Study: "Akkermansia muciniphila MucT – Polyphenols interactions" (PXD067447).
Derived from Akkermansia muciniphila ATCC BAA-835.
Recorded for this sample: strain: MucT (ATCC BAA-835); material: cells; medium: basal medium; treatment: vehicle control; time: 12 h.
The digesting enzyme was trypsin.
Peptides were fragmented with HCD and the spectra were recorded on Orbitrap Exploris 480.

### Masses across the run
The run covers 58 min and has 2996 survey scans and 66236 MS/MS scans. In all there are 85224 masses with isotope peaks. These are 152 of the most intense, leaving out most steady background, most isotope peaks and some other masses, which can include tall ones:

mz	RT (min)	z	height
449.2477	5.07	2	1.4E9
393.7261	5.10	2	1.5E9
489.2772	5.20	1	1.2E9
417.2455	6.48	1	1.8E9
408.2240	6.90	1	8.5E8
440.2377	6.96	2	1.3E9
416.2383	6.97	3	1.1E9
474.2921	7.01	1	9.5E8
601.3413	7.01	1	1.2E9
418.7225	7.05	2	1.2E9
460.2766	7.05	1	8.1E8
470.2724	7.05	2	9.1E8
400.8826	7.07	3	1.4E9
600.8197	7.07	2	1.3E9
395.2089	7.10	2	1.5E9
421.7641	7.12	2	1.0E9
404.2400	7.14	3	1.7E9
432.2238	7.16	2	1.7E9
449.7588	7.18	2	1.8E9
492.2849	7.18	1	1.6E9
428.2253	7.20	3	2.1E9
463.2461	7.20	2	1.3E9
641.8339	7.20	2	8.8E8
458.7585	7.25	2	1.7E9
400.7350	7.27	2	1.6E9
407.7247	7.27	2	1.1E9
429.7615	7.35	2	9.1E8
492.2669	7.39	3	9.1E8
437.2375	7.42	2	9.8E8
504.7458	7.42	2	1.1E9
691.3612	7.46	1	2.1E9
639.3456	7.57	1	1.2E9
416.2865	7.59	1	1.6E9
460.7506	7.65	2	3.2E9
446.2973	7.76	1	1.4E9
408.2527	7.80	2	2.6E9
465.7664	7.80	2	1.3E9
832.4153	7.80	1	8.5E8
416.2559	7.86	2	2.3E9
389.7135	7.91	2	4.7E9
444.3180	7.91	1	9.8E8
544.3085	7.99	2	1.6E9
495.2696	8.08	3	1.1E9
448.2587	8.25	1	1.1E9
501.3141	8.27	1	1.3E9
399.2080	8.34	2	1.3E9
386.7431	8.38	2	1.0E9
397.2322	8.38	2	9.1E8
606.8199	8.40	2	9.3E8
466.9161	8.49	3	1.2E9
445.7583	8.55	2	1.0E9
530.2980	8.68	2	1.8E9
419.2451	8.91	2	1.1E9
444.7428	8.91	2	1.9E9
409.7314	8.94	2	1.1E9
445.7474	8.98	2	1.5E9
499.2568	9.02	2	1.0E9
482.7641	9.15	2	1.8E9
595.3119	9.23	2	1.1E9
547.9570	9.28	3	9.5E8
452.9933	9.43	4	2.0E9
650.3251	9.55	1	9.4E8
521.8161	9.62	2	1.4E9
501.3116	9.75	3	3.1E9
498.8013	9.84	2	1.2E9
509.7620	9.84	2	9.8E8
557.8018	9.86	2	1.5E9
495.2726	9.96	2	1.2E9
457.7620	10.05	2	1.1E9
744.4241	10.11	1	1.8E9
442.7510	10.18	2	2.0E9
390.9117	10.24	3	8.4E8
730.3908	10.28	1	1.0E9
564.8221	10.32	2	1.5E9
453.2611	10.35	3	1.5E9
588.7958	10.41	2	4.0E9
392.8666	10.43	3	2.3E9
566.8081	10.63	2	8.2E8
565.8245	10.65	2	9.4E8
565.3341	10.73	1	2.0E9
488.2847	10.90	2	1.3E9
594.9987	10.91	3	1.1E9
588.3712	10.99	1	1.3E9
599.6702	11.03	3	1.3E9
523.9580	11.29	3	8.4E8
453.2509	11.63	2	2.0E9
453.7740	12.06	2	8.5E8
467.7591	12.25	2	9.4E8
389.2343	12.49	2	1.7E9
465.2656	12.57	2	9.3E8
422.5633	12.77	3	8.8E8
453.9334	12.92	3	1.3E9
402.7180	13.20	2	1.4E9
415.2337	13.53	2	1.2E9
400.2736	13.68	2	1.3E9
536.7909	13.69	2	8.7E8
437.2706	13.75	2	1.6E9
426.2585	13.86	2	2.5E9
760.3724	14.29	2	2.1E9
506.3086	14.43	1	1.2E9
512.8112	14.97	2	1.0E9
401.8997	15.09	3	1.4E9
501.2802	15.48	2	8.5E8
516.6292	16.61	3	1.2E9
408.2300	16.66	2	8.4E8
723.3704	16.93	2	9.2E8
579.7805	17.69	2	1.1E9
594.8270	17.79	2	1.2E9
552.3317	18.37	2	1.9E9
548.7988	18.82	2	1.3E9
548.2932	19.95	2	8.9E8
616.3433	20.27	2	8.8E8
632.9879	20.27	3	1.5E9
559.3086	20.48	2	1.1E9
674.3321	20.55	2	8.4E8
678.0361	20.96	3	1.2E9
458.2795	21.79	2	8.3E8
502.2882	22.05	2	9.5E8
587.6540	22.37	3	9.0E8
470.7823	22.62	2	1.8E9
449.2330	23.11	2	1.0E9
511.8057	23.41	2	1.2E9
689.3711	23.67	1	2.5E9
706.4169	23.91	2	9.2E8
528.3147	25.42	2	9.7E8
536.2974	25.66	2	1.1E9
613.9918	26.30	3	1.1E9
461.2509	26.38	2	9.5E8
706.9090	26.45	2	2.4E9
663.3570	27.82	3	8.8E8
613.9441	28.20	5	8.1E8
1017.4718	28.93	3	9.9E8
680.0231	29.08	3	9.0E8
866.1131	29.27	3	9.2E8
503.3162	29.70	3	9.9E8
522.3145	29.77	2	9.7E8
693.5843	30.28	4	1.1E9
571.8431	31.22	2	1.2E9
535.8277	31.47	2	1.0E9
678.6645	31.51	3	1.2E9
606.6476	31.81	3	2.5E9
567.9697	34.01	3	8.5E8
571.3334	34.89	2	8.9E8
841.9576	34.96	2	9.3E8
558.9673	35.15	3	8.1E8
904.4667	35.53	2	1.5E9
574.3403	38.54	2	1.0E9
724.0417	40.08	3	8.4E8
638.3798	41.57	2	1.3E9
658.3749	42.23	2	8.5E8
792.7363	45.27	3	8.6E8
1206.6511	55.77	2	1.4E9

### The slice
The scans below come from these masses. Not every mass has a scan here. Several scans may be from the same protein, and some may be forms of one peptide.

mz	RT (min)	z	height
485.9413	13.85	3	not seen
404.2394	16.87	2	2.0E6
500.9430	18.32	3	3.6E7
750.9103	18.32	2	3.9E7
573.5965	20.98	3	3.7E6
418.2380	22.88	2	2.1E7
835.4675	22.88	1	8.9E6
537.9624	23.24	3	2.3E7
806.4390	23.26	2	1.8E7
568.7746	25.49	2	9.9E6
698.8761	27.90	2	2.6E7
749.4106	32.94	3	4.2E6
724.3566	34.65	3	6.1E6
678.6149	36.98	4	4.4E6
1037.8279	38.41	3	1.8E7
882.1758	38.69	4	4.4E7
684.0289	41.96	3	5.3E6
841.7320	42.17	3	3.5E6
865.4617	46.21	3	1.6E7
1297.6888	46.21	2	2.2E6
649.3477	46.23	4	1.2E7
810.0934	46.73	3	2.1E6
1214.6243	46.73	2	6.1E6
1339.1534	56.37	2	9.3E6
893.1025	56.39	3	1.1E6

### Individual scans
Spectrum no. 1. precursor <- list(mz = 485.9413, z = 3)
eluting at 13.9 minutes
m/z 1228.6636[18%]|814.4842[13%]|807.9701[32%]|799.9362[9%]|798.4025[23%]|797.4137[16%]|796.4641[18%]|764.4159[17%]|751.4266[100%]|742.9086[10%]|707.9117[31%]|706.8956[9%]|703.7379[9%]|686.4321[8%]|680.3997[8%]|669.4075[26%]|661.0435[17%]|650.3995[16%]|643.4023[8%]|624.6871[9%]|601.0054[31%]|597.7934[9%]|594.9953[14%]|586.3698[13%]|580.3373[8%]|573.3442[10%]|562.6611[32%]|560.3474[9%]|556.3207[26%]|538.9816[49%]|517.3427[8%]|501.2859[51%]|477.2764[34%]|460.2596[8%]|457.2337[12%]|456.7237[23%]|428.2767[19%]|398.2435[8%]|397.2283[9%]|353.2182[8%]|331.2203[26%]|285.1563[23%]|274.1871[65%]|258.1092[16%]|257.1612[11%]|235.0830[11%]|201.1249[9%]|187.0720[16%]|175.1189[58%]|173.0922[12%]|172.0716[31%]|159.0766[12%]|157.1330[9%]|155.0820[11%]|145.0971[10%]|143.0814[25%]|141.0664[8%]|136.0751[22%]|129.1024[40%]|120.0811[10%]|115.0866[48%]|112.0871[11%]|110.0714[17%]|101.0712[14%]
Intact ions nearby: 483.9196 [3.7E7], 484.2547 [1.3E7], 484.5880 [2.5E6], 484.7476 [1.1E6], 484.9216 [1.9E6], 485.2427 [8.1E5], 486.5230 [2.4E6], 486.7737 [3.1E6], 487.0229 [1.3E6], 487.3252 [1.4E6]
Top hit: unknown
Seems to contain ions of: GNIILERR [z=2] - b2 (172.0716), y1 (175.1189), b3 (285.1563), y2 (331.2203), y3 (460.2596), y4 (573.3442), y5 (686.4321), b7 (796.4641)

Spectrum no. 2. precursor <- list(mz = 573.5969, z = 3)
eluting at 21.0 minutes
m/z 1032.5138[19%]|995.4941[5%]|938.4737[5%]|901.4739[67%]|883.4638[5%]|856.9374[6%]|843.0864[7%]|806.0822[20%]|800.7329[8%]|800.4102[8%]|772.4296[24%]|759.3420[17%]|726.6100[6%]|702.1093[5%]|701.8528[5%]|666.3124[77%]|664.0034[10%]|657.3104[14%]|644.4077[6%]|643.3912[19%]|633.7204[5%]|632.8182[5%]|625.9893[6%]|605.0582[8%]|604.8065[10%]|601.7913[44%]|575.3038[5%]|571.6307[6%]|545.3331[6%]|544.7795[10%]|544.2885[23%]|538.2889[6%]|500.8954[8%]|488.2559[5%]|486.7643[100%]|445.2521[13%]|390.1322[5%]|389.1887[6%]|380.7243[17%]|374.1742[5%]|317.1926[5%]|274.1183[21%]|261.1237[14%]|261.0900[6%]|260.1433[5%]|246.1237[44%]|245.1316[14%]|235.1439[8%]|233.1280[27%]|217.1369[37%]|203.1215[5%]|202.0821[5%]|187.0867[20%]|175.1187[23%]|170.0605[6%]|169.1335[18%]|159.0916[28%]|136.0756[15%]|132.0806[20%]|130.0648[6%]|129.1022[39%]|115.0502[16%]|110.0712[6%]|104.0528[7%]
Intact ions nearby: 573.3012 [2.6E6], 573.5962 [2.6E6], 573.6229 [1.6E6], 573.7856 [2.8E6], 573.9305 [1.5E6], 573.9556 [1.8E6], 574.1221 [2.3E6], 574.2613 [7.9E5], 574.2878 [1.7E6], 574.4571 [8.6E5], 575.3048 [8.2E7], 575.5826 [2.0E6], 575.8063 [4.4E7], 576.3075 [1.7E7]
Top hit: GGSWEDDPDSLRSAAR
Estimated confidence: 0.99
What each peak is: b2 (115.0502), imm. W (159.0916), y1 (175.1187), b3 (202.0821), y3 (317.1926), y7 2+ (380.7243), y9 2+ (486.7643), y11 2+ (601.7913), y12-H2O 2+ (657.3104), y12 2+ (666.3124)
Probable co-eluting peptide: IMEEVVQAAR [z=2] - b2 (245.1316), b3 (374.1742), y4 (445.2521), y6 (643.3912), y7 (772.4296), y8 (901.4739), y9 (1032.5138)

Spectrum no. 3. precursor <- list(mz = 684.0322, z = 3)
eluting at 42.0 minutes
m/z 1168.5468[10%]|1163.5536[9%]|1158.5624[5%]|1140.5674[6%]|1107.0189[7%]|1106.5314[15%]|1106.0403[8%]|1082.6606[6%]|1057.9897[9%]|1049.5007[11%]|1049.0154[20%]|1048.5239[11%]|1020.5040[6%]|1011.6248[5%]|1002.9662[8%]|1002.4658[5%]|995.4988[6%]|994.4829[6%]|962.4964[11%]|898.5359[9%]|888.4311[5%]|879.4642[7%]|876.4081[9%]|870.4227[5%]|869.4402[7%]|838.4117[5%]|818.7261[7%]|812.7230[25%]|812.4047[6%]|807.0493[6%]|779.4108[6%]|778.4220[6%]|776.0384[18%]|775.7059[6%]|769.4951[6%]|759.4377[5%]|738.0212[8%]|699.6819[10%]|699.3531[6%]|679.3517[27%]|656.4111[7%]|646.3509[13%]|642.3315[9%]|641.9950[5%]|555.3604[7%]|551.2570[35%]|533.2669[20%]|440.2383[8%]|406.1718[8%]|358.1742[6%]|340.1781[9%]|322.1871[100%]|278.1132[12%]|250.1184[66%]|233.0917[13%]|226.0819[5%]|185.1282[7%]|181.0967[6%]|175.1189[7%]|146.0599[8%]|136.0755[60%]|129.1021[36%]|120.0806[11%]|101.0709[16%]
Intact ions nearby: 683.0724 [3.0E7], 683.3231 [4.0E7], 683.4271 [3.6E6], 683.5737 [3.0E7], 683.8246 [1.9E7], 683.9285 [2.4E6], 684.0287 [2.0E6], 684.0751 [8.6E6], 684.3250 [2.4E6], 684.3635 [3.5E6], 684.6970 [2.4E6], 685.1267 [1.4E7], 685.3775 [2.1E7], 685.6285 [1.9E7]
Top hit: GVSFDVGKGELMALIGGSGAGK
Estimated confidence: 0.60
What each peak is: imm. F (120.0806), a2 (129.1021), y7 (533.2669), y8 (646.3509), y9 (759.4377), b16-NH3 2+ (779.4108), b19-H2O 2+ (879.4642)
Probable co-eluting peptide: IAVALELTGPLLR [z=2] - y1 (175.1189), b2 (185.1282), y5 (555.3604), y6 (656.4111), y7 (769.4951), y8 (898.5359), y9 (1011.6248), y10 (1082.6606)

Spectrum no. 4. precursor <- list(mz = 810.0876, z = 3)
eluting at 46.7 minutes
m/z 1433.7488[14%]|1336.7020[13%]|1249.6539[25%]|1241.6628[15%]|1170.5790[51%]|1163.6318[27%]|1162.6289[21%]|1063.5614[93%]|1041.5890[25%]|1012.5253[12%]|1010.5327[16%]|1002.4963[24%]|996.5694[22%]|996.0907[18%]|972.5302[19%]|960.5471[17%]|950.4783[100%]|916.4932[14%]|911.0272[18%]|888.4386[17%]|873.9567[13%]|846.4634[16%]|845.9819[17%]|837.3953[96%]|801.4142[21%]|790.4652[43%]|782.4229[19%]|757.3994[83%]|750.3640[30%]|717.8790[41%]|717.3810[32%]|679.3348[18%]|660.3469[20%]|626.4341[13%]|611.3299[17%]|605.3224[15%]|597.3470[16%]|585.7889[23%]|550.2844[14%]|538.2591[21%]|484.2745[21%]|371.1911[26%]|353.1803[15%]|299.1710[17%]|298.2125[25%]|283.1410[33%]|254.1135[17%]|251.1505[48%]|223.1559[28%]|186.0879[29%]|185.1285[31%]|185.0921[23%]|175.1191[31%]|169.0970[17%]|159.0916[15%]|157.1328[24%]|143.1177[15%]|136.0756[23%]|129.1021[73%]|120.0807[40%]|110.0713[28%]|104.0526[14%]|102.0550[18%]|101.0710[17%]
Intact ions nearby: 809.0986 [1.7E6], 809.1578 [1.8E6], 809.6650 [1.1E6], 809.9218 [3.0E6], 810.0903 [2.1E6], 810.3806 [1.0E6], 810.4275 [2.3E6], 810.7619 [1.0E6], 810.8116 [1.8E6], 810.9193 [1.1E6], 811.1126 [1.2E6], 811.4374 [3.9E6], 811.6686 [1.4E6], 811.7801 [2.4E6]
Top hit: ALLVGLTEQFGEPANMPEWVAR
Estimated confidence: 0.90
What each peak is: imm. Q (101.0710), imm. E (102.0550), imm. M (104.0526), imm. F (120.0807), a2 (157.1328), imm. W (159.0916), y1 (175.1191), b2 (185.1285), b3 (298.2125), y10 2+ (585.7889), y5 (660.3469), y6 (757.3994), y7 (888.4386), y10 (1170.5790)
Probable co-eluting peptide: ANPSSVILSAEMMLR [z=2] - b2 (186.0879), b3 (283.1410), y4 (550.2844), y6 (750.3640), y7 (837.3953), y8 (950.4783), y9 (1063.5614), y10 (1162.6289), y12 (1336.7020), y13 (1433.7488)

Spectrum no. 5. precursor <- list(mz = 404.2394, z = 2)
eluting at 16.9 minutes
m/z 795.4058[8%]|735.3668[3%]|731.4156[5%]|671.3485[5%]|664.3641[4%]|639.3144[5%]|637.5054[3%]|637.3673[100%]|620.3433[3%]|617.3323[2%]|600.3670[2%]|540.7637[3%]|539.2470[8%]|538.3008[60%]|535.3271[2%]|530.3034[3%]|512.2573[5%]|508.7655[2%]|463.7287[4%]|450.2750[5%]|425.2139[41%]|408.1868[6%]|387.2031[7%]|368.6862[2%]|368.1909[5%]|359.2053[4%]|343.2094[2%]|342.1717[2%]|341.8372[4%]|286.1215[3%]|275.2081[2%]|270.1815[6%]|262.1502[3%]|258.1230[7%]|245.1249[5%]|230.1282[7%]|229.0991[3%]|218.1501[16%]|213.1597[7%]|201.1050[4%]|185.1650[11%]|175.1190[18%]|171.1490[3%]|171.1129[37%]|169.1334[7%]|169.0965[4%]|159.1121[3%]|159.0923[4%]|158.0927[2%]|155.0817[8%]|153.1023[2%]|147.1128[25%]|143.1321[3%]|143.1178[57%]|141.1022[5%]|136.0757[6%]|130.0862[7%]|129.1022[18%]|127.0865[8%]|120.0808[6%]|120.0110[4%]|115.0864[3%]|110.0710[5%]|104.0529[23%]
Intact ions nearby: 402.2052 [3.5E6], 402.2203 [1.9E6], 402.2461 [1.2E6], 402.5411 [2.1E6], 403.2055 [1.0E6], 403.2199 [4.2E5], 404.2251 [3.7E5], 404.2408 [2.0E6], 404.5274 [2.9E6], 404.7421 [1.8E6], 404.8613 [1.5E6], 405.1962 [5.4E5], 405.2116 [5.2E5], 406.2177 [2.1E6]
Top hit: AVVLYSR
Estimated confidence: 0.99
What each peak is: imm. Y (136.0757), a2 (143.1178), b2-H2O (153.1023), y1-NH3 (158.0927), b2 (171.1129), y1 (175.1190), internal VL-CO (185.1650), internal VL (213.1597), y2-NH3 (245.1249), y2 (262.1502), b3 (270.1815), y3-NH3 (408.1868), y3 (425.2139), y4 (538.3008), y5-NH3 (620.3433), y5 (637.3673)

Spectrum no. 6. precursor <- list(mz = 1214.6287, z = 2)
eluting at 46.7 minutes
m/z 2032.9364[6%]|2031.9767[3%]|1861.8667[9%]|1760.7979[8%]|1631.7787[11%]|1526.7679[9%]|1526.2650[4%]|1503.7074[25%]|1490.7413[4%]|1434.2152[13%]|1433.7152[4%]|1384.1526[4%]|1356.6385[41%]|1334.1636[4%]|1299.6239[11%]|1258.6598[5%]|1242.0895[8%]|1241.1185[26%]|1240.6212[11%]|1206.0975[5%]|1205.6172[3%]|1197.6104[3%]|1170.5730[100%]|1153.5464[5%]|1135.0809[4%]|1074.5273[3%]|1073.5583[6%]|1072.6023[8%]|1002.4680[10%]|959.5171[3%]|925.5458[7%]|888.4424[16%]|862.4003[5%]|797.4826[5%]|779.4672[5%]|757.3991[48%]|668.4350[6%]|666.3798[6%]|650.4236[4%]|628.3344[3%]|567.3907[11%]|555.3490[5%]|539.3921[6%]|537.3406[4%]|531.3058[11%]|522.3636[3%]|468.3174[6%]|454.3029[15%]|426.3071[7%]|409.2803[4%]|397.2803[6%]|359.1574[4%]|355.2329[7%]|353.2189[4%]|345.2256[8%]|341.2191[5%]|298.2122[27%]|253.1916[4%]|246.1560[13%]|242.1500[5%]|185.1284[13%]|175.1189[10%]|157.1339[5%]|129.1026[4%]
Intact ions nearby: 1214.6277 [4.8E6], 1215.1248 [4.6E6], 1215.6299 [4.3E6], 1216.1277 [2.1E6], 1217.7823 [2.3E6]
Same neutral mass as scan 4, in a different charge state and at about the same time. Recurring here: that scan's b2, b3, y1, y6, y7 and y10.
Top hit: ALLVGLTEQFGEPANMPEWVAR
Estimated confidence: 0.90
What each peak is: a2 (157.1339), y1 (175.1189), b2 (185.1284), y2 (246.1560), b3 (298.2122), y3 (345.2256), internal TEQ (359.1574), b4 (397.2803), a5 (426.3071), b5 (454.3029), y4 (531.3058), a6 (539.3921), b6 (567.3907), b7-H2O (650.4236), b7 (668.4350), y6 (757.3991), b8-H2O (779.4672), b8 (797.4826), y7 (888.4424), b9 (925.5458), y8 (1002.4680), b10 (1072.6023), y10-NH3 (1153.5464), y10 (1170.5730), p-H2O 2+ (1205.6172), p-NH3 2+ (1206.0975), b12 (1258.6598), y11 (1299.6239), y12 (1356.6385), y13 (1503.7074), y14 (1631.7787), y15 (1760.7979), y16 (1861.8667), y18 (2031.9767)

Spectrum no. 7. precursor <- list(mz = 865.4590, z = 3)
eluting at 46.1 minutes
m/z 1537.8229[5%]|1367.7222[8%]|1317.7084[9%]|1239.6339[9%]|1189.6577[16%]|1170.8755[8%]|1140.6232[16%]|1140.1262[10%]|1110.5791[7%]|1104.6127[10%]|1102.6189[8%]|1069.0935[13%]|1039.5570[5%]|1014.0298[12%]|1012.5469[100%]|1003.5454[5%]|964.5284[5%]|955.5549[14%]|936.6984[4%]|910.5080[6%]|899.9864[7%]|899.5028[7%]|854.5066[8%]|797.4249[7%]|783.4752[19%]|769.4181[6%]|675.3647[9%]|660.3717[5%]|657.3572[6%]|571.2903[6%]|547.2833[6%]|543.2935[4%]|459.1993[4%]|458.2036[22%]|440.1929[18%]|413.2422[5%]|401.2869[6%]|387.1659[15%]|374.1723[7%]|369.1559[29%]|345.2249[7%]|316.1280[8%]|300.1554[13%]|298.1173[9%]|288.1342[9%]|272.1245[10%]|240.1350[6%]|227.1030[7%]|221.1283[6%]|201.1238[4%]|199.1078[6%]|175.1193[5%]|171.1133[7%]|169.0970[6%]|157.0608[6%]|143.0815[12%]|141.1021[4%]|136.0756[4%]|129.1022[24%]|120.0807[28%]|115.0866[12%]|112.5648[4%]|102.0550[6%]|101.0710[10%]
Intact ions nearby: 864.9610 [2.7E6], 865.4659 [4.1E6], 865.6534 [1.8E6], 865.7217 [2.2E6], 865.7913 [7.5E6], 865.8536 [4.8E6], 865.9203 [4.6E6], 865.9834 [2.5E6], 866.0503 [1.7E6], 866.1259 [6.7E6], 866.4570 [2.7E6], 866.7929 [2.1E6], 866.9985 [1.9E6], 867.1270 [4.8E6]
Top hit: EWAAIPEFLGLKEAELHISDAVR
Estimated confidence: 0.99
What each peak is: a1 (102.0550), internal AA-CO (115.0866), imm. F (120.0807), internal AA (143.0815), internal LG (171.1133), y1 (175.1193), internal PE-CO (199.1078), internal IS (201.1238), internal PE (227.1030), a2 (288.1342), b2-H2O (298.1173), b2 (316.1280), y3 (345.2249), b3-H2O (369.1559), internal PEF (374.1723), b3 (387.1659), b4-H2O (440.1929), b4 (458.2036), a5 (543.2935), y5 (547.2833), b5 (571.2903), internal PEFLGL (657.3572), y6 (660.3717), y12-H2O 2+ (675.3647), y14 2+ (769.4181), y7 (797.4249), y16 2+ (899.5028), y8 (910.5080), y18-H2O 2+ (1003.5454), y18 2+ (1012.5469), y9 (1039.5570), y19 2+ (1069.0935), y20 2+ (1104.6127), y10 (1110.5791), y21 2+ (1140.1262), y21 2+ M+1 (1140.6232), y11 (1239.6339), y12 (1367.7222), y14 (1537.8229)

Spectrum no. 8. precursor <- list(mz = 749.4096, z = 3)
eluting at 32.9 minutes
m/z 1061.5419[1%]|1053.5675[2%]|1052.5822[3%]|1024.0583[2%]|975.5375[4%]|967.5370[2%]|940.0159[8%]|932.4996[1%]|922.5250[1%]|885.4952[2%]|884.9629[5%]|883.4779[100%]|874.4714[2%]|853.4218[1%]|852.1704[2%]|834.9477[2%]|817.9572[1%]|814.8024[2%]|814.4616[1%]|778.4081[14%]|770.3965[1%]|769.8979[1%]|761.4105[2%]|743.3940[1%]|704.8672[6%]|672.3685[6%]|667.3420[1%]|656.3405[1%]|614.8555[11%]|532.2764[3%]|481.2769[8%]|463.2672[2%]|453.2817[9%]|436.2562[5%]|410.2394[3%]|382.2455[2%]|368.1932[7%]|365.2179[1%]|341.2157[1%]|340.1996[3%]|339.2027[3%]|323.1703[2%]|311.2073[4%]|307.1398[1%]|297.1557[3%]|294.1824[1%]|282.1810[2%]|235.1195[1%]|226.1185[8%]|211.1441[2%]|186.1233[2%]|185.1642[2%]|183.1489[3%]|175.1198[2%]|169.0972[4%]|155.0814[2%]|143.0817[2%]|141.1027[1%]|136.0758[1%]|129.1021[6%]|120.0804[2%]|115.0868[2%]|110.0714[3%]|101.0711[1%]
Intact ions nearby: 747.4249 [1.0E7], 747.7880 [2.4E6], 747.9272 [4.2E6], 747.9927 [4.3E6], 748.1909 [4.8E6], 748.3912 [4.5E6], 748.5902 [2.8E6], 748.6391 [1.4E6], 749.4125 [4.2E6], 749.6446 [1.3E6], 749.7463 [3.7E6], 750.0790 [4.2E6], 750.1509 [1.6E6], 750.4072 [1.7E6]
Top hit: AAGPALPIPDDLPSRELVGTTR
Estimated confidence: 0.90
What each peak is: a2 (115.0868), internal PA-CO (141.1027), b2 (143.0817), internal GP (155.0814), internal PA (169.0972), y1 (175.1198), internal LP-CO (183.1489), internal LP (211.1441), internal AGP (226.1185), internal PAL (282.1810), b4 (297.1557), internal GPAL (339.2027), a5 (340.1996), b5 (368.1932), a6 (453.2817), b6-H2O (463.2672), b6 (481.2769), y11 2+ (614.8555), y12 2+ (672.3685), y14-NH3 2+ (769.8979), y14-NH3 2+ M+1 (770.3965), y14 2+ (778.4081), y15 2+ (834.9477), y16-H2O 2+ (874.4714), y16 2+ (883.4779), y17 2+ (940.0159), y18 2+ (975.5375), y19 2+ (1024.0583), y20 2+ (1052.5822)

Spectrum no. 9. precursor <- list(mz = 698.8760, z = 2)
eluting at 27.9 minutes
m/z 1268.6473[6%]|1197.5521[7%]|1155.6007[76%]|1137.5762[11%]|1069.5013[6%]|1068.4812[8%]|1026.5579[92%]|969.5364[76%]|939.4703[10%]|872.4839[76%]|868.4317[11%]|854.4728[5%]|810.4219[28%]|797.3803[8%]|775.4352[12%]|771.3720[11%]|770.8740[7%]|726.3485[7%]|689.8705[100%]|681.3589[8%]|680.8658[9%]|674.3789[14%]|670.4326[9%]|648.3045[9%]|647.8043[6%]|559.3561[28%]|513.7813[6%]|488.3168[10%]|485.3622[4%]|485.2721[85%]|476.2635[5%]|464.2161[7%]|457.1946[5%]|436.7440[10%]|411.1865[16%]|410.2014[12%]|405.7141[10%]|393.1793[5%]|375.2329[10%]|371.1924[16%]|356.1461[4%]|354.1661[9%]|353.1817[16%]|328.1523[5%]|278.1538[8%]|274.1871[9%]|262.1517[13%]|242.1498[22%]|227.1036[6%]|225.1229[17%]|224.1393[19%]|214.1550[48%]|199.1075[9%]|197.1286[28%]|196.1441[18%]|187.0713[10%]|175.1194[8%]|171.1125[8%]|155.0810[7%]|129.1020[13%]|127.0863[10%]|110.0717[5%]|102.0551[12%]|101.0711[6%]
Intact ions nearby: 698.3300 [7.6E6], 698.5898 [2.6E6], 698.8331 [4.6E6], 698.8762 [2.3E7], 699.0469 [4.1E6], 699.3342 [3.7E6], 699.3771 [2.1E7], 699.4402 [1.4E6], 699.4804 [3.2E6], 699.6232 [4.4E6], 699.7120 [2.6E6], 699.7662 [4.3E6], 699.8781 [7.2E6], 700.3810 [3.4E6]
Top hit: QLEGPPTDALLSR
Estimated confidence: 0.99
What each peak is: a1 (101.0711), imm. E (102.0551), internal GP-CO (127.0863), internal GP (155.0810), y1 (175.1194), internal EG (187.0713), a2 (214.1550), b2-H2O (224.1393), b2-NH3 (225.1229), b2 (242.1498), y2 (262.1517), b3-H2O (353.1817), b3-NH3 (354.1661), b3 (371.1924), y3 (375.2329), b4-H2O (410.2014), b4-NH3 (411.1865), y8 2+ (436.7440), y9-H2O 2+ (476.2635), y9 2+ (485.2721), y4 (488.3168), y10 2+ (513.7813), y5 (559.3561), y6 (674.3789), p-H2O 2+ (689.8705), y7 (775.4352), y8-H2O (854.4728), y8 (872.4839), y9 (969.5364), y10 (1026.5579), y11 (1155.6007)
Probable co-eluting peptide: TPEEAAAYVADMK [z=2] - b2 (199.1075), y2 (278.1538), b3 (328.1523), y3 (393.1793), b4 (457.1946), y4 (464.2161), y6 (726.3485), y11 (1197.5521)

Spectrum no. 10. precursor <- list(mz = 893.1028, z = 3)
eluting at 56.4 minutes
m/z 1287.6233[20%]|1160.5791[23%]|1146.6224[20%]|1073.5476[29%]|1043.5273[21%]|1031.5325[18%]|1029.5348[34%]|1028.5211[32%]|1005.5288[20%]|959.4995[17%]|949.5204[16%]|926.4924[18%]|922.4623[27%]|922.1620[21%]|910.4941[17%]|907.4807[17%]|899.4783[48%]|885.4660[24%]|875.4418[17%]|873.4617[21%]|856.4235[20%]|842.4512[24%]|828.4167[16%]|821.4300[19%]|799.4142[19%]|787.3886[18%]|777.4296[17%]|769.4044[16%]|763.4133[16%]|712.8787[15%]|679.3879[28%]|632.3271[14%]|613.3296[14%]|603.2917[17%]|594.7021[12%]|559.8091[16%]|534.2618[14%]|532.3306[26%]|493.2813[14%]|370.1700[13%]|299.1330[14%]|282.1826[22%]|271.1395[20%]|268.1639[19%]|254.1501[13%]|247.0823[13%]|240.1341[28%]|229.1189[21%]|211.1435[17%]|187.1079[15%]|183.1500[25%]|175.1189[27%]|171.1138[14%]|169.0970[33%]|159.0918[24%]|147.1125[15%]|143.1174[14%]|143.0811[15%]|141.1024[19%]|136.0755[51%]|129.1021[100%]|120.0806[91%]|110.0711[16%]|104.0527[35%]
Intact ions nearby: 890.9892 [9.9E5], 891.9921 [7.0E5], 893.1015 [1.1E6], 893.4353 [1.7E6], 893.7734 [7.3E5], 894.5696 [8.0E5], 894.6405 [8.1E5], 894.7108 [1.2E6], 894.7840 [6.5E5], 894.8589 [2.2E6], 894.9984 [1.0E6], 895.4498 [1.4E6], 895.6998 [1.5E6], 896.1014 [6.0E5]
Top hit: VSPGVFLMSGLGNMGAMEGYFPLFR
Estimated confidence: 0.90
What each peak is: imm. M (104.0527), imm. F (120.0806), imm. Y (136.0755), b2-H2O (169.0970), y1 (175.1189), b2 (187.1079), internal PGV (254.1501), y4 (532.3306), y5 (679.3879), y6 (842.4512), y7 (899.4783), y8 (1028.5211), y11 (1287.6233)

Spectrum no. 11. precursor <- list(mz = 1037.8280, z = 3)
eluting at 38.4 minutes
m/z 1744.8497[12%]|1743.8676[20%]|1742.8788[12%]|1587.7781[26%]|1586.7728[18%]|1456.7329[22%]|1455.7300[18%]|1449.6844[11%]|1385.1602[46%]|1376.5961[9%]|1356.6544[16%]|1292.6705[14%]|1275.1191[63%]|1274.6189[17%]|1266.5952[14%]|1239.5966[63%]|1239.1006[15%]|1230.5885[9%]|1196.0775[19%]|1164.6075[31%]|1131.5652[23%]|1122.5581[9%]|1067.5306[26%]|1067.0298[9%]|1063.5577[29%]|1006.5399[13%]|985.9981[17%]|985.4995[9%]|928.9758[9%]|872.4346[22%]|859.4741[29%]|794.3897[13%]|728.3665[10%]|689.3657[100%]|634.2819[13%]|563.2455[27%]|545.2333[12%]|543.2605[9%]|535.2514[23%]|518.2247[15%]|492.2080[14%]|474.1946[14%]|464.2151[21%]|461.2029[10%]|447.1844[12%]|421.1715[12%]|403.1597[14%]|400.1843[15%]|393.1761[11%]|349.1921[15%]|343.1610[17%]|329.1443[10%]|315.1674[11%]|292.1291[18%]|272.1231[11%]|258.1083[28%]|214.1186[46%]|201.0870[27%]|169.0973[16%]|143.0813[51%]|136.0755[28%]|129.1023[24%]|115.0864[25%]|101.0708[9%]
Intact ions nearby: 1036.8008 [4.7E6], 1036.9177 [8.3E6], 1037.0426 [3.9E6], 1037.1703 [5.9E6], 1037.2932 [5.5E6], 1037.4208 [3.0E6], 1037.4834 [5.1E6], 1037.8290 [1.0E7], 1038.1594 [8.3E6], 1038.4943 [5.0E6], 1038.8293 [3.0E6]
Top hit: AAAEGYASEQYNLGVMYQ[Deamidated]TGFGLPKDMAK
Estimated confidence: 0.15
Next best: AAAEGYASEQ[Deamidated]YNLGVMYQTGFGLPKDMAK [0.15]; AAAEGYASEQYN[Deamidated]LGVMYQTGFGLPKDMAK [0.10]
What each peak is (top candidate): imm. Q (101.0708), a2 (115.0864), y1-H2O (129.1023), imm. Y (136.0755), b2 (143.0813), internal AE (201.0870), b3 (214.1186), internal EQ (258.1083), internal AAE (272.1231), internal QY (292.1291), a4 (315.1674), b4 (343.1610), y3 (349.1921), b5 (400.1843), internal EQY (421.1715), y4-NH3 (447.1844), y4 (464.2151), a6 (535.2514), internal PKDMA (543.2605), b6-H2O (545.2333), b6 (563.2455), b7 (634.2819), y6 (689.3657), y14 2+ (794.3897), y8 (859.4741), y16 2+ (872.4346), y17 2+ (928.9758), y18 2+ (985.9981), y9 (1006.5399), y10 (1063.5577), y19 2+ (1067.5306), y20-H2O 2+ (1122.5581), y20 2+ (1131.5652), y11 (1164.6075), y21 2+ (1196.0775), y22-H2O 2+ (1230.5885), y22 2+ (1239.5966), y23-NH3 2+ (1266.5952), y23 2+ (1275.1191), y24 2+ (1356.6544), y25 2+ (1385.1602), y26 2+ (1449.6844), y13 (1456.7329), y14 (1587.7781), y16 (1743.8676)

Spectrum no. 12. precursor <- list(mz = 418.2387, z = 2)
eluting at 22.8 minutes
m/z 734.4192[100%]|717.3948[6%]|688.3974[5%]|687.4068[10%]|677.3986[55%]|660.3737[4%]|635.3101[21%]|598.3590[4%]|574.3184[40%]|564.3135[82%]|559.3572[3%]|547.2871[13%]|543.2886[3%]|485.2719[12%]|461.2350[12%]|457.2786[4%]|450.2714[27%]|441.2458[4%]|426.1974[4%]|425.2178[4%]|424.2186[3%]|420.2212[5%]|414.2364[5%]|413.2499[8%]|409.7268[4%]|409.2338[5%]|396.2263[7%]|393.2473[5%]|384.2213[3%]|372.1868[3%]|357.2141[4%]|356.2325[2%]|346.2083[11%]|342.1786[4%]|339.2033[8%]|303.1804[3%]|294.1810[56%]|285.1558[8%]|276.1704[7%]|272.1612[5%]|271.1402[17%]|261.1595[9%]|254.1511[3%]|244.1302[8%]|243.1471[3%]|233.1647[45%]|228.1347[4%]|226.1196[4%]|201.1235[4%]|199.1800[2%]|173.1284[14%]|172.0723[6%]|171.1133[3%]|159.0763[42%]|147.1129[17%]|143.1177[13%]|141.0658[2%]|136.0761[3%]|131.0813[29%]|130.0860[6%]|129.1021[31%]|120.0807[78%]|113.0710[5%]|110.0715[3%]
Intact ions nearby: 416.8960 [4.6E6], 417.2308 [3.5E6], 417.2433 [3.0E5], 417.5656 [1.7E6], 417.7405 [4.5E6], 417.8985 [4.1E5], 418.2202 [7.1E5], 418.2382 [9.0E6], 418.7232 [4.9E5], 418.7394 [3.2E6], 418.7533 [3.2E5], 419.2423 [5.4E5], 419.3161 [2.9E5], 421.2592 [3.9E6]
Top hit: TGLNGVFK
Estimated confidence: 0.99
What each peak is: imm. F (120.0807), y1-H2O (129.1021), y1-NH3 (130.0860), a2 (131.0813), b2-H2O (141.0658), internal GL-CO (143.1177), y1 (147.1129), b2 (159.0763), internal GL (171.1133), internal NG (172.0723), internal LN (228.1347), b3-H2O (254.1511), internal NGV (271.1402), b3 (272.1612), y2-H2O (276.1704), internal GLN (285.1558), y2 (294.1810), y6 2+ (339.2033), internal GLNG (342.1786), internal LNGV (384.2213), y3 (393.2473), p-H2O 2+ (409.2338), p-NH3 2+ (409.7268), b5-H2O (425.2178), b5-NH3 (426.1974), y4 (450.2714), y5-NH3 (547.2871), y5 (564.3135), y6-NH3 (660.3737), y6 (677.3986), y7-NH3 (717.3948), y7 (734.4192)

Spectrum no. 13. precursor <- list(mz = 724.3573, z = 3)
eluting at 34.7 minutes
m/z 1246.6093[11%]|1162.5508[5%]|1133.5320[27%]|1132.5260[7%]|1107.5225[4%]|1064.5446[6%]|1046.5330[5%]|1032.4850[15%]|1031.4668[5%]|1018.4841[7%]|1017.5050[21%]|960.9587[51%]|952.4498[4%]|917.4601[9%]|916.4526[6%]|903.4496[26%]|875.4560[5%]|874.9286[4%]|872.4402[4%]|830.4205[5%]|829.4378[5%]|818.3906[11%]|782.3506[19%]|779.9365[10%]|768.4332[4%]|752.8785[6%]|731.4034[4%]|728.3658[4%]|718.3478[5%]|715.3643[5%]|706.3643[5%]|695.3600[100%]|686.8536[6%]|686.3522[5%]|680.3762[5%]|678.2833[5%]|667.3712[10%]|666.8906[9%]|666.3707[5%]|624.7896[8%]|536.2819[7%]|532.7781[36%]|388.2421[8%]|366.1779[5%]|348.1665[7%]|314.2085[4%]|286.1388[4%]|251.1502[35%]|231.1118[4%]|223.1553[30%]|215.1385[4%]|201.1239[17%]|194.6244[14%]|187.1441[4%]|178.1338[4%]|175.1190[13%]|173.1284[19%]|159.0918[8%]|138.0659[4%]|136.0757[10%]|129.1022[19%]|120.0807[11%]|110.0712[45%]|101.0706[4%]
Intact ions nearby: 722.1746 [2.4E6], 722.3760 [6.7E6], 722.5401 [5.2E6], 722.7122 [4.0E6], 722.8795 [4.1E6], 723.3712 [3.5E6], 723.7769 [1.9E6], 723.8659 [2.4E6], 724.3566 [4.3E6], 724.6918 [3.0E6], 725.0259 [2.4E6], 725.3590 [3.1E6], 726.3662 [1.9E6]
Top hit: HLDGLMDPLDGYVEIDGRR
Estimated confidence: 0.99
What each peak is: imm. H (110.0712), imm. Y (136.0757), y1 (175.1190), y3 2+ (194.6244), a2 (223.1553), b2 (251.1502), internal LDG (286.1388), b3-H2O (348.1665), b3 (366.1779), y3 (388.2421), y9 2+ (532.7781), b5 (536.2819), y12-H2O 2+ (686.3522), y12-NH3 2+ (686.8536), y12 2+ (695.3600), p-H2O 3+ (718.3478), y6-NH3 (728.3658), y13 2+ (752.8785), b7 (782.3506), y14 2+ (818.3906), y15 2+ (874.9286), y16 2+ (903.4496), y17-NH3 2+ (952.4498), y17 2+ (960.9587), y18 2+ (1017.5050), y9-H2O (1046.5330), y9 (1064.5446), b10 (1107.5225), y10-NH3 (1162.5508)

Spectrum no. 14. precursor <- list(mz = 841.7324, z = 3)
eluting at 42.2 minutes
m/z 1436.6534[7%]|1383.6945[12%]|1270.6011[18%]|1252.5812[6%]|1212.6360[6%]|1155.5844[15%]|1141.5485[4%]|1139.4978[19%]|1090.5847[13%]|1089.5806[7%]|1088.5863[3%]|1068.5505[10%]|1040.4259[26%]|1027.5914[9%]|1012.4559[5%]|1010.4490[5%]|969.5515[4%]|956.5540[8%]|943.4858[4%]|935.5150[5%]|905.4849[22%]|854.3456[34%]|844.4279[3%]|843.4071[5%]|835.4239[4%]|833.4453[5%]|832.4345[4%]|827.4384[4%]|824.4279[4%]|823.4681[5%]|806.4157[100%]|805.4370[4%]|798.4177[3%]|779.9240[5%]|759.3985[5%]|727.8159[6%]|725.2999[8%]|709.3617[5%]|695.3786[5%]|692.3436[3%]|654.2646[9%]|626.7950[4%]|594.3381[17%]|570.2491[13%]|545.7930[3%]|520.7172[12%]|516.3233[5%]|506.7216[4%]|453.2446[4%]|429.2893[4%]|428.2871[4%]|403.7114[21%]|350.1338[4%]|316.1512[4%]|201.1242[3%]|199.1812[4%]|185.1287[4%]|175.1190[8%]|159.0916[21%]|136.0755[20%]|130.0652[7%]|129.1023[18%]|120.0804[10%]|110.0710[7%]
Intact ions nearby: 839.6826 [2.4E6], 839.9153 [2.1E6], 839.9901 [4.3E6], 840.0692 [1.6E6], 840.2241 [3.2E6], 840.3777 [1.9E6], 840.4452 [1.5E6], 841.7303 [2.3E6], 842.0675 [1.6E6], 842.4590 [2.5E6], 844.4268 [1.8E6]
Top hit: DMHGNVAEWVLDSYVPDAYGKR as its M+1 isotope
Estimated confidence: 0.99
What each peak is: imm. H (110.0710), imm. Y (136.0755), imm. W (159.0916), y1 (175.1190), internal LDS (316.1512), internal DAY (350.1338), y7 2+ (403.7114), y8 2+ (453.2446), b9 2+ (520.7172), b10 2+ (570.2491), y5 (594.3381), b11 2+ (626.7950), b6 (654.2646), y12 2+ (692.3436), y6 (709.3617), b7 (725.2999), b13 2+ (727.8159), y7 (806.4157), b8 (854.3456), y8 (905.4849), b9 (1040.4259), y9 (1068.5505), b10 (1139.4978), y10 (1155.5844), b11 (1252.5812), y11 (1270.6011), y12 (1383.6945)

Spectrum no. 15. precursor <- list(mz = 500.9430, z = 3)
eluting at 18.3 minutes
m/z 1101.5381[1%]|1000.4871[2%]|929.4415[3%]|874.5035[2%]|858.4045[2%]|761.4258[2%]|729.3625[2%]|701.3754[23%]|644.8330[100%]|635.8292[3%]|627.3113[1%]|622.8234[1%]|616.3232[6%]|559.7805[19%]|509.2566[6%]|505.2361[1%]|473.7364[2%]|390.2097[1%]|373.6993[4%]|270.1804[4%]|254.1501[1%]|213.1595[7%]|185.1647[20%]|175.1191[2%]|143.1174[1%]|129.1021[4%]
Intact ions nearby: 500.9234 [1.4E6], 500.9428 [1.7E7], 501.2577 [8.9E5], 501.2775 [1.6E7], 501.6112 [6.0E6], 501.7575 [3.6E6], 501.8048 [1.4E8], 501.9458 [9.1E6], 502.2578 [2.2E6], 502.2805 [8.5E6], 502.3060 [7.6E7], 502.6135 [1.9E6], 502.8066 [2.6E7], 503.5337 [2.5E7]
Top hit: VLGLTAAEAREQSR
Estimated confidence: 0.99
What each peak is: y1 (175.1191), a2 (185.1647), b2 (213.1595), b3 (270.1804), y6 2+ (373.6993), y3 (390.2097), y8 2+ (473.7364), y9 2+ (509.2566), y10 2+ (559.7805), y11 2+ (616.3232), y12-H2O 2+ (635.8292), y12 2+ (644.8330), y13 2+ (701.3754), y6-NH3 (729.3625), y7-NH3 (858.4045), y8-NH3 (929.4415), y9-NH3 (1000.4871)

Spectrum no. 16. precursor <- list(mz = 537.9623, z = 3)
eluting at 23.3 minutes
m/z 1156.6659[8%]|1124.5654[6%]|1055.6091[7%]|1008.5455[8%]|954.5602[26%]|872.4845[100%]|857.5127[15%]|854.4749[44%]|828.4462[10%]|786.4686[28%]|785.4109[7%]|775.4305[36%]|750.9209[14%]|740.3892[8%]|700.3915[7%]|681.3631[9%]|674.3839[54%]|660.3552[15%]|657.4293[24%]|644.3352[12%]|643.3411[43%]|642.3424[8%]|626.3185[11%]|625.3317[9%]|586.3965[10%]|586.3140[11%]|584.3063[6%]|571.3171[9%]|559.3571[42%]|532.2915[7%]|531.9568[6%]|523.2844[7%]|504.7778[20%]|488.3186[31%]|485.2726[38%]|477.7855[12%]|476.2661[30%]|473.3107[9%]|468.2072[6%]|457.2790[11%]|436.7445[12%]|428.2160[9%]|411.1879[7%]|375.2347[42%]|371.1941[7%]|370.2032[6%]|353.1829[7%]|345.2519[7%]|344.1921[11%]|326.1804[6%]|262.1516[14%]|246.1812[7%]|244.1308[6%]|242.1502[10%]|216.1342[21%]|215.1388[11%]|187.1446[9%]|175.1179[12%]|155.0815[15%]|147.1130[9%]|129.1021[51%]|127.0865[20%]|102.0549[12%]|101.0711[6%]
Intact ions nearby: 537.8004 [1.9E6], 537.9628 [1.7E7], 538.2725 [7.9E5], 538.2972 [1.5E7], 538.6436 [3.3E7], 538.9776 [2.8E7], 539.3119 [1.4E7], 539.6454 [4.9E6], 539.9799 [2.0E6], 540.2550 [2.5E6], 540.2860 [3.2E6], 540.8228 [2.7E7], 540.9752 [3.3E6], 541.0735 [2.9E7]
Relative to scan 9, this peptide measures about 215.13 Da heavier. Shared peaks include scan 9's y3, y4, y5, y6, y7, y8, y8 2+ and y9 2+. Shifted by that mass: scan 9's b2 to 457.2790 (b4 here), b3 to 586.3140 (b5 here).
Top hit: SKQLEGPPTDALLSR
Estimated confidence: 0.99
What each peak is: imm. Q (101.0711), imm. E (102.0549), internal GP-CO (127.0865), internal GP (155.0815), y1 (175.1179), b2 (216.1342), internal QL (242.1502), y2 (262.1516), b3-H2O (326.1804), b3 (344.1921), internal GPPT (353.1829), internal QLE (371.1941), y3 (375.2347), internal PPTD (411.1879), internal QLEG (428.2160), y8 2+ (436.7445), b4 (457.2790), y9-H2O 2+ (476.2661), y9 2+ (485.2726), y4 (488.3186), y10-H2O 2+ (504.7778), p-H2O 3+ (531.9568), p-NH3 3+ (532.2915), y5 (559.3571), b5 (586.3140), b6-H2O (625.3317), b6-NH3 (626.3185), b6 (643.3411), y6 (674.3839), b7 (740.3892), y7 (775.4305), y8-H2O (854.4749), y8 (872.4845), y10-H2O (1008.5455), b11 (1124.5654)
Probable co-eluting peptide: LTDKTTPAEALQVVK [z=3] - y1 (147.1130), b2 (215.1388), y2 (246.1812), y3 (345.2519), y4 (473.3107), y5 (586.3965), y6 (657.4293), b6 (660.3552), y7 (786.4686), b8 (828.4462), y8 (857.5127), y9 (954.5602), y10 (1055.6091)

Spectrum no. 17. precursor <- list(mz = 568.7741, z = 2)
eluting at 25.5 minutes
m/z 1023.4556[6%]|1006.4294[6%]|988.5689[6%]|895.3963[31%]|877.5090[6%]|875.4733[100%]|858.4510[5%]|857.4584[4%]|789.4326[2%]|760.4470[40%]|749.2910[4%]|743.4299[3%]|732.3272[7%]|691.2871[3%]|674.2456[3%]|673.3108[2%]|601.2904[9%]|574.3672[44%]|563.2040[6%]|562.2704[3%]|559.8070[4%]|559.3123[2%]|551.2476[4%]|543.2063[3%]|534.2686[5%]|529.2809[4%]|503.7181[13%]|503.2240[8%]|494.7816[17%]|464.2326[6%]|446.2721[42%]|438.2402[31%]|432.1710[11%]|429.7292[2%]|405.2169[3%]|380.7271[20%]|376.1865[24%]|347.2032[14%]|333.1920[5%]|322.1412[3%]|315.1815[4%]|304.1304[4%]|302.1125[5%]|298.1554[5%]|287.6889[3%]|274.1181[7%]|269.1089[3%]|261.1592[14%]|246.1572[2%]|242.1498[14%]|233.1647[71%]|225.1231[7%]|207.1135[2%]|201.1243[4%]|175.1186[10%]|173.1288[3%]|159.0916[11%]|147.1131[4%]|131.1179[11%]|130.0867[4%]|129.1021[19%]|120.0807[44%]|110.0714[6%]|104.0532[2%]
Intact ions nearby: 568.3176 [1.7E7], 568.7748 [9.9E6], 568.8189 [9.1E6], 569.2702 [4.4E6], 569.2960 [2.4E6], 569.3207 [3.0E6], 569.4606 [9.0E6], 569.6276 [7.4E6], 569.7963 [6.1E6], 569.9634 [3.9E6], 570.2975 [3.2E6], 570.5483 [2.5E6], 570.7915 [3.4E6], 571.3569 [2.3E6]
Top hit: IQYMHMWK
Estimated confidence: 0.99
What each peak is: imm. M (104.0532), imm. H (110.0714), y1-H2O (129.1021), y1-NH3 (130.0867), y1 (147.1131), imm. W (159.0916), b2-NH3 (225.1231), b2 (242.1498), y2-H2O (315.1815), y2 (333.1920), b3 (405.2169), y3 (464.2326), y7-NH3 2+ (503.7181), y4 (601.2904), b5 (673.3108), y5 (732.3272), y6 (895.3963), y7-NH3 (1006.4294), y7 (1023.4556)
Probable co-eluting peptide: FIDWKVTAR [z=2] - y1 (175.1186), y2 (246.1572), b2 (261.1592), y3 (347.2032), b3 (376.1865), y4 (446.2721), y5 (574.3672), y6 (760.4470), b6 (789.4326), y7 (875.4733)

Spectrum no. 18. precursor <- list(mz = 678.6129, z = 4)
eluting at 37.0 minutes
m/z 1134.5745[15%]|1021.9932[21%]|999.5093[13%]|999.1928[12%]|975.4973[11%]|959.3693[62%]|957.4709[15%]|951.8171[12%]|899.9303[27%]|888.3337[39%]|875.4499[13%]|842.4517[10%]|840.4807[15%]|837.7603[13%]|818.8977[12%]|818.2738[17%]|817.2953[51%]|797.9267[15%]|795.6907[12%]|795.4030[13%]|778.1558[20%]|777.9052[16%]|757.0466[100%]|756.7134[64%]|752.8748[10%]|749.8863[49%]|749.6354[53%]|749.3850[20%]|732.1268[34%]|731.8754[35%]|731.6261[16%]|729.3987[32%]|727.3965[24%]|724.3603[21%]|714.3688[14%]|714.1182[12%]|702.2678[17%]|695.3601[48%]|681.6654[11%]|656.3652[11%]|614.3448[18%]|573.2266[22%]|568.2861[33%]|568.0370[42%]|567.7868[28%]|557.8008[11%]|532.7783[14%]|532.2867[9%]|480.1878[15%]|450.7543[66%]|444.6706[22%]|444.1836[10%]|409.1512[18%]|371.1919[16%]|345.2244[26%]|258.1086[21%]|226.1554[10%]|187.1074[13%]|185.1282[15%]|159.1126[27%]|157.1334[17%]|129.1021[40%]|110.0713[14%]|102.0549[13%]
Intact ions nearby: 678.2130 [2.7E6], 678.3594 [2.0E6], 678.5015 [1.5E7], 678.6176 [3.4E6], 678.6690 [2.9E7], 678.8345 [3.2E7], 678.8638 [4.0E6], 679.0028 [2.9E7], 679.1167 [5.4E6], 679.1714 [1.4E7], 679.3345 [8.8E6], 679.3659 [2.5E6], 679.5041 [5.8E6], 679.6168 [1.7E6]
Compared with scan 13, this peptide measures about 540.37 Da heavier. The peaks in common include scan 13's y9 2+, y12 2+ and y13 2+.
Top hit: SVILKHLDGLMDPLDGYVEIDGRR
Estimated confidence: 0.90
What each peak is: imm. E (102.0549), imm. H (110.0713), a2 (159.1126), b2 (187.1074), y9 2+ (532.7783), y12 2+ (695.3601), y19 3+ (724.3603), y6-H2O (727.3965), y13 2+ (752.8748), y22 3+ (842.4517), b18-NH3 2+ (975.4973)

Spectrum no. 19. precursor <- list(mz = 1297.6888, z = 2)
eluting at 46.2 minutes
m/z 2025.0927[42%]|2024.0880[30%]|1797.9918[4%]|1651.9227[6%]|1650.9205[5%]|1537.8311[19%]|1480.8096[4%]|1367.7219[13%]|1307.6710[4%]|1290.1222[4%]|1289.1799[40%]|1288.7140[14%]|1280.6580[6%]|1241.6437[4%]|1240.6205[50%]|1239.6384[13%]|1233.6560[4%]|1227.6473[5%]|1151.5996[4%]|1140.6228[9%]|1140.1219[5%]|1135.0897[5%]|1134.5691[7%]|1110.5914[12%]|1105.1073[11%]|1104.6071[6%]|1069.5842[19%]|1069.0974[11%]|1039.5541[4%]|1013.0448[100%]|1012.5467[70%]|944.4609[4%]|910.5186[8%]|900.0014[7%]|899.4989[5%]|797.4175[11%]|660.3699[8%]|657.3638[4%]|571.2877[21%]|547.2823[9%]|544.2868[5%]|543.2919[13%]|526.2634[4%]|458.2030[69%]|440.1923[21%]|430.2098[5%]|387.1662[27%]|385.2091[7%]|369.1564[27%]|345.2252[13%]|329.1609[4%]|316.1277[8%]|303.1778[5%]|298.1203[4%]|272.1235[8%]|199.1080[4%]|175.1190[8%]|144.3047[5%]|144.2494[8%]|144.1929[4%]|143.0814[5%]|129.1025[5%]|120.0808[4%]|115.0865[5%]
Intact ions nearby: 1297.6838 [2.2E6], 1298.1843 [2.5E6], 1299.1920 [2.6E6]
The same neutral mass as scan 7, in a different charge state and at about the same time. Shared peaks include that scan's y11, y12, y14, y16 2+, y18 2+, y19 2+, y20 2+ and y21 2+.
Top hit: EWAAIPEFLGLKEAELHISDAVR
Estimated confidence: 0.99
What each peak is: internal AA-CO (115.0865), imm. F (120.0808), internal AA (143.0814), y1 (175.1190), b2-H2O (298.1203), b2 (316.1277), internal WAA (329.1609), y3 (345.2252), b3-H2O (369.1564), b3 (387.1662), a4 (430.2098), b4-H2O (440.1923), b4 (458.2030), a5 (543.2919), y5 (547.2823), b5 (571.2877), internal PEFLGL (657.3638), y6 (660.3699), y7 (797.4175), y16 2+ (899.4989), y16 2+ M+1 (900.0014), y8 (910.5186), b8 (944.4609), y18 2+ (1012.5467), y18 2+ M+1 (1013.0448), y9 (1039.5541), y19 2+ (1069.0974), y20 2+ (1104.6071), y20 2+ M+1 (1105.1073), y10 (1110.5914), y21 2+ (1140.1219), y21 2+ M+1 (1140.6228), b11 (1227.6473), y11 (1239.6384), p-NH3 2+ (1289.1799), y12 (1367.7219), y13 (1480.8096), y14 (1537.8311), y15 (1650.9205), y15 M+1 (1651.9227), y16 (1797.9918), y18 (2024.0880), y18 M+1 (2025.0927)

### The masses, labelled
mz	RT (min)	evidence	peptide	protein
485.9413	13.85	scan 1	unknown	-
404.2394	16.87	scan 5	AVVLYSR	Sel1 domain protein repeat-containing protein (B2UNS3)
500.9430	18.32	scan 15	VLGLTAAEAREQSR	Sel1 domain protein repeat-containing protein (B2UNS3)
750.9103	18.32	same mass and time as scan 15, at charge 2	VLGLTAAEAREQSR	Sel1 domain protein repeat-containing protein (B2UNS3)
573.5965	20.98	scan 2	GGSWEDDPDSLRSAAR	Sulfatase-modifying factor enzyme-like domain-containing protein (B2UQT6)
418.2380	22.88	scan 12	TGLNGVFK	Sel1 domain protein repeat-containing protein (B2UNS3)
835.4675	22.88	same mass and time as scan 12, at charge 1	TGLNGVFK	Sel1 domain protein repeat-containing protein (B2UNS3)
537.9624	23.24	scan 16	SKQLEGPPTDALLSR	Sel1 domain protein repeat-containing protein (B2UNS3)
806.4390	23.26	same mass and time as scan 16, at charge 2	SKQLEGPPTDALLSR	Sel1 domain protein repeat-containing protein (B2UNS3)
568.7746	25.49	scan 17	IQYMHMWK	Sel1 domain protein repeat-containing protein (B2UNS3)
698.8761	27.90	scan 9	QLEGPPTDALLSR	Sel1 domain protein repeat-containing protein (B2UNS3)
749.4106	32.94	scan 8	AAGPALPIPDDLPSRELVGTTR	Sulfatase-modifying factor enzyme-like domain-containing protein (B2UQT6)
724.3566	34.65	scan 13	HLDGLMDPLDGYVEIDGRR	ABC transporter related (B2ULW0)
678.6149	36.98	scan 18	SVILKHLDGLMDPLDGYVEIDGRR	ABC transporter related (B2ULW0)
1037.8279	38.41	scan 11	AAAEGYASEQYNLGVMYQ[Deamidated]TGFGLPKDMAK (only a guess)	Sel1 domain protein repeat-containing protein (B2UNS3), if the peptide is right
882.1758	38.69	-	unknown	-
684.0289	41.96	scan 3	GVSFDVGKGELMALIGGSGAGK (uncertain)	ABC transporter related (B2ULW0), if the peptide is right
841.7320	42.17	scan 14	DMHGNVAEWVLDSYVPDAYGKR as its M+1 isotope	Sulfatase-modifying factor enzyme-like domain-containing protein (B2UQT6)
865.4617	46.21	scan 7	EWAAIPEFLGLKEAELHISDAVR	Sel1 domain protein repeat-containing protein (B2UNS3)
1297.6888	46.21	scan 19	EWAAIPEFLGLKEAELHISDAVR	Sel1 domain protein repeat-containing protein (B2UNS3)
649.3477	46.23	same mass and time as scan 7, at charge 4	EWAAIPEFLGLKEAELHISDAVR	Sel1 domain protein repeat-containing protein (B2UNS3)
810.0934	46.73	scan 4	ALLVGLTEQFGEPANMPEWVAR	Sel1 domain protein repeat-containing protein (B2UNS3)
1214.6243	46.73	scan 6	ALLVGLTEQFGEPANMPEWVAR	Sel1 domain protein repeat-containing protein (B2UNS3)
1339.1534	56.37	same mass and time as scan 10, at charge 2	VSPGVFLMSGLGNMGAMEGYFPLFR	Sel1 domain protein repeat-containing protein (B2UNS3)
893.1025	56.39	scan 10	VSPGVFLMSGLGNMGAMEGYFPLFR	Sel1 domain protein repeat-containing protein (B2UNS3)

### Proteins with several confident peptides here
- Scans 2, 8 and 14: 3 peptides of Sulfatase-modifying factor enzyme-like domain-containing protein (Amuc_0993, B2UQT6). These scans cover residues 58-79, 290-311 and 332-347 of its 401 residues.
- Scans 4, 5, 6, 7, 9, 10, 12, 15, 16, 17 and 19: 9 peptides of Sel1 domain protein repeat-containing protein (Amuc_1976, B2UNS3). These scans cover residues 42-64, 88-94, 112-133, 141-173, 194-216 and 292-305 of its 362 residues. Scan 11 may belong here too.
- Scans 13 and 18: 2 peptides of ABC transporter related (Amuc_0160, B2ULW0). These scans cover residues 44-67 of its 272 residues. Scan 3 may belong here too.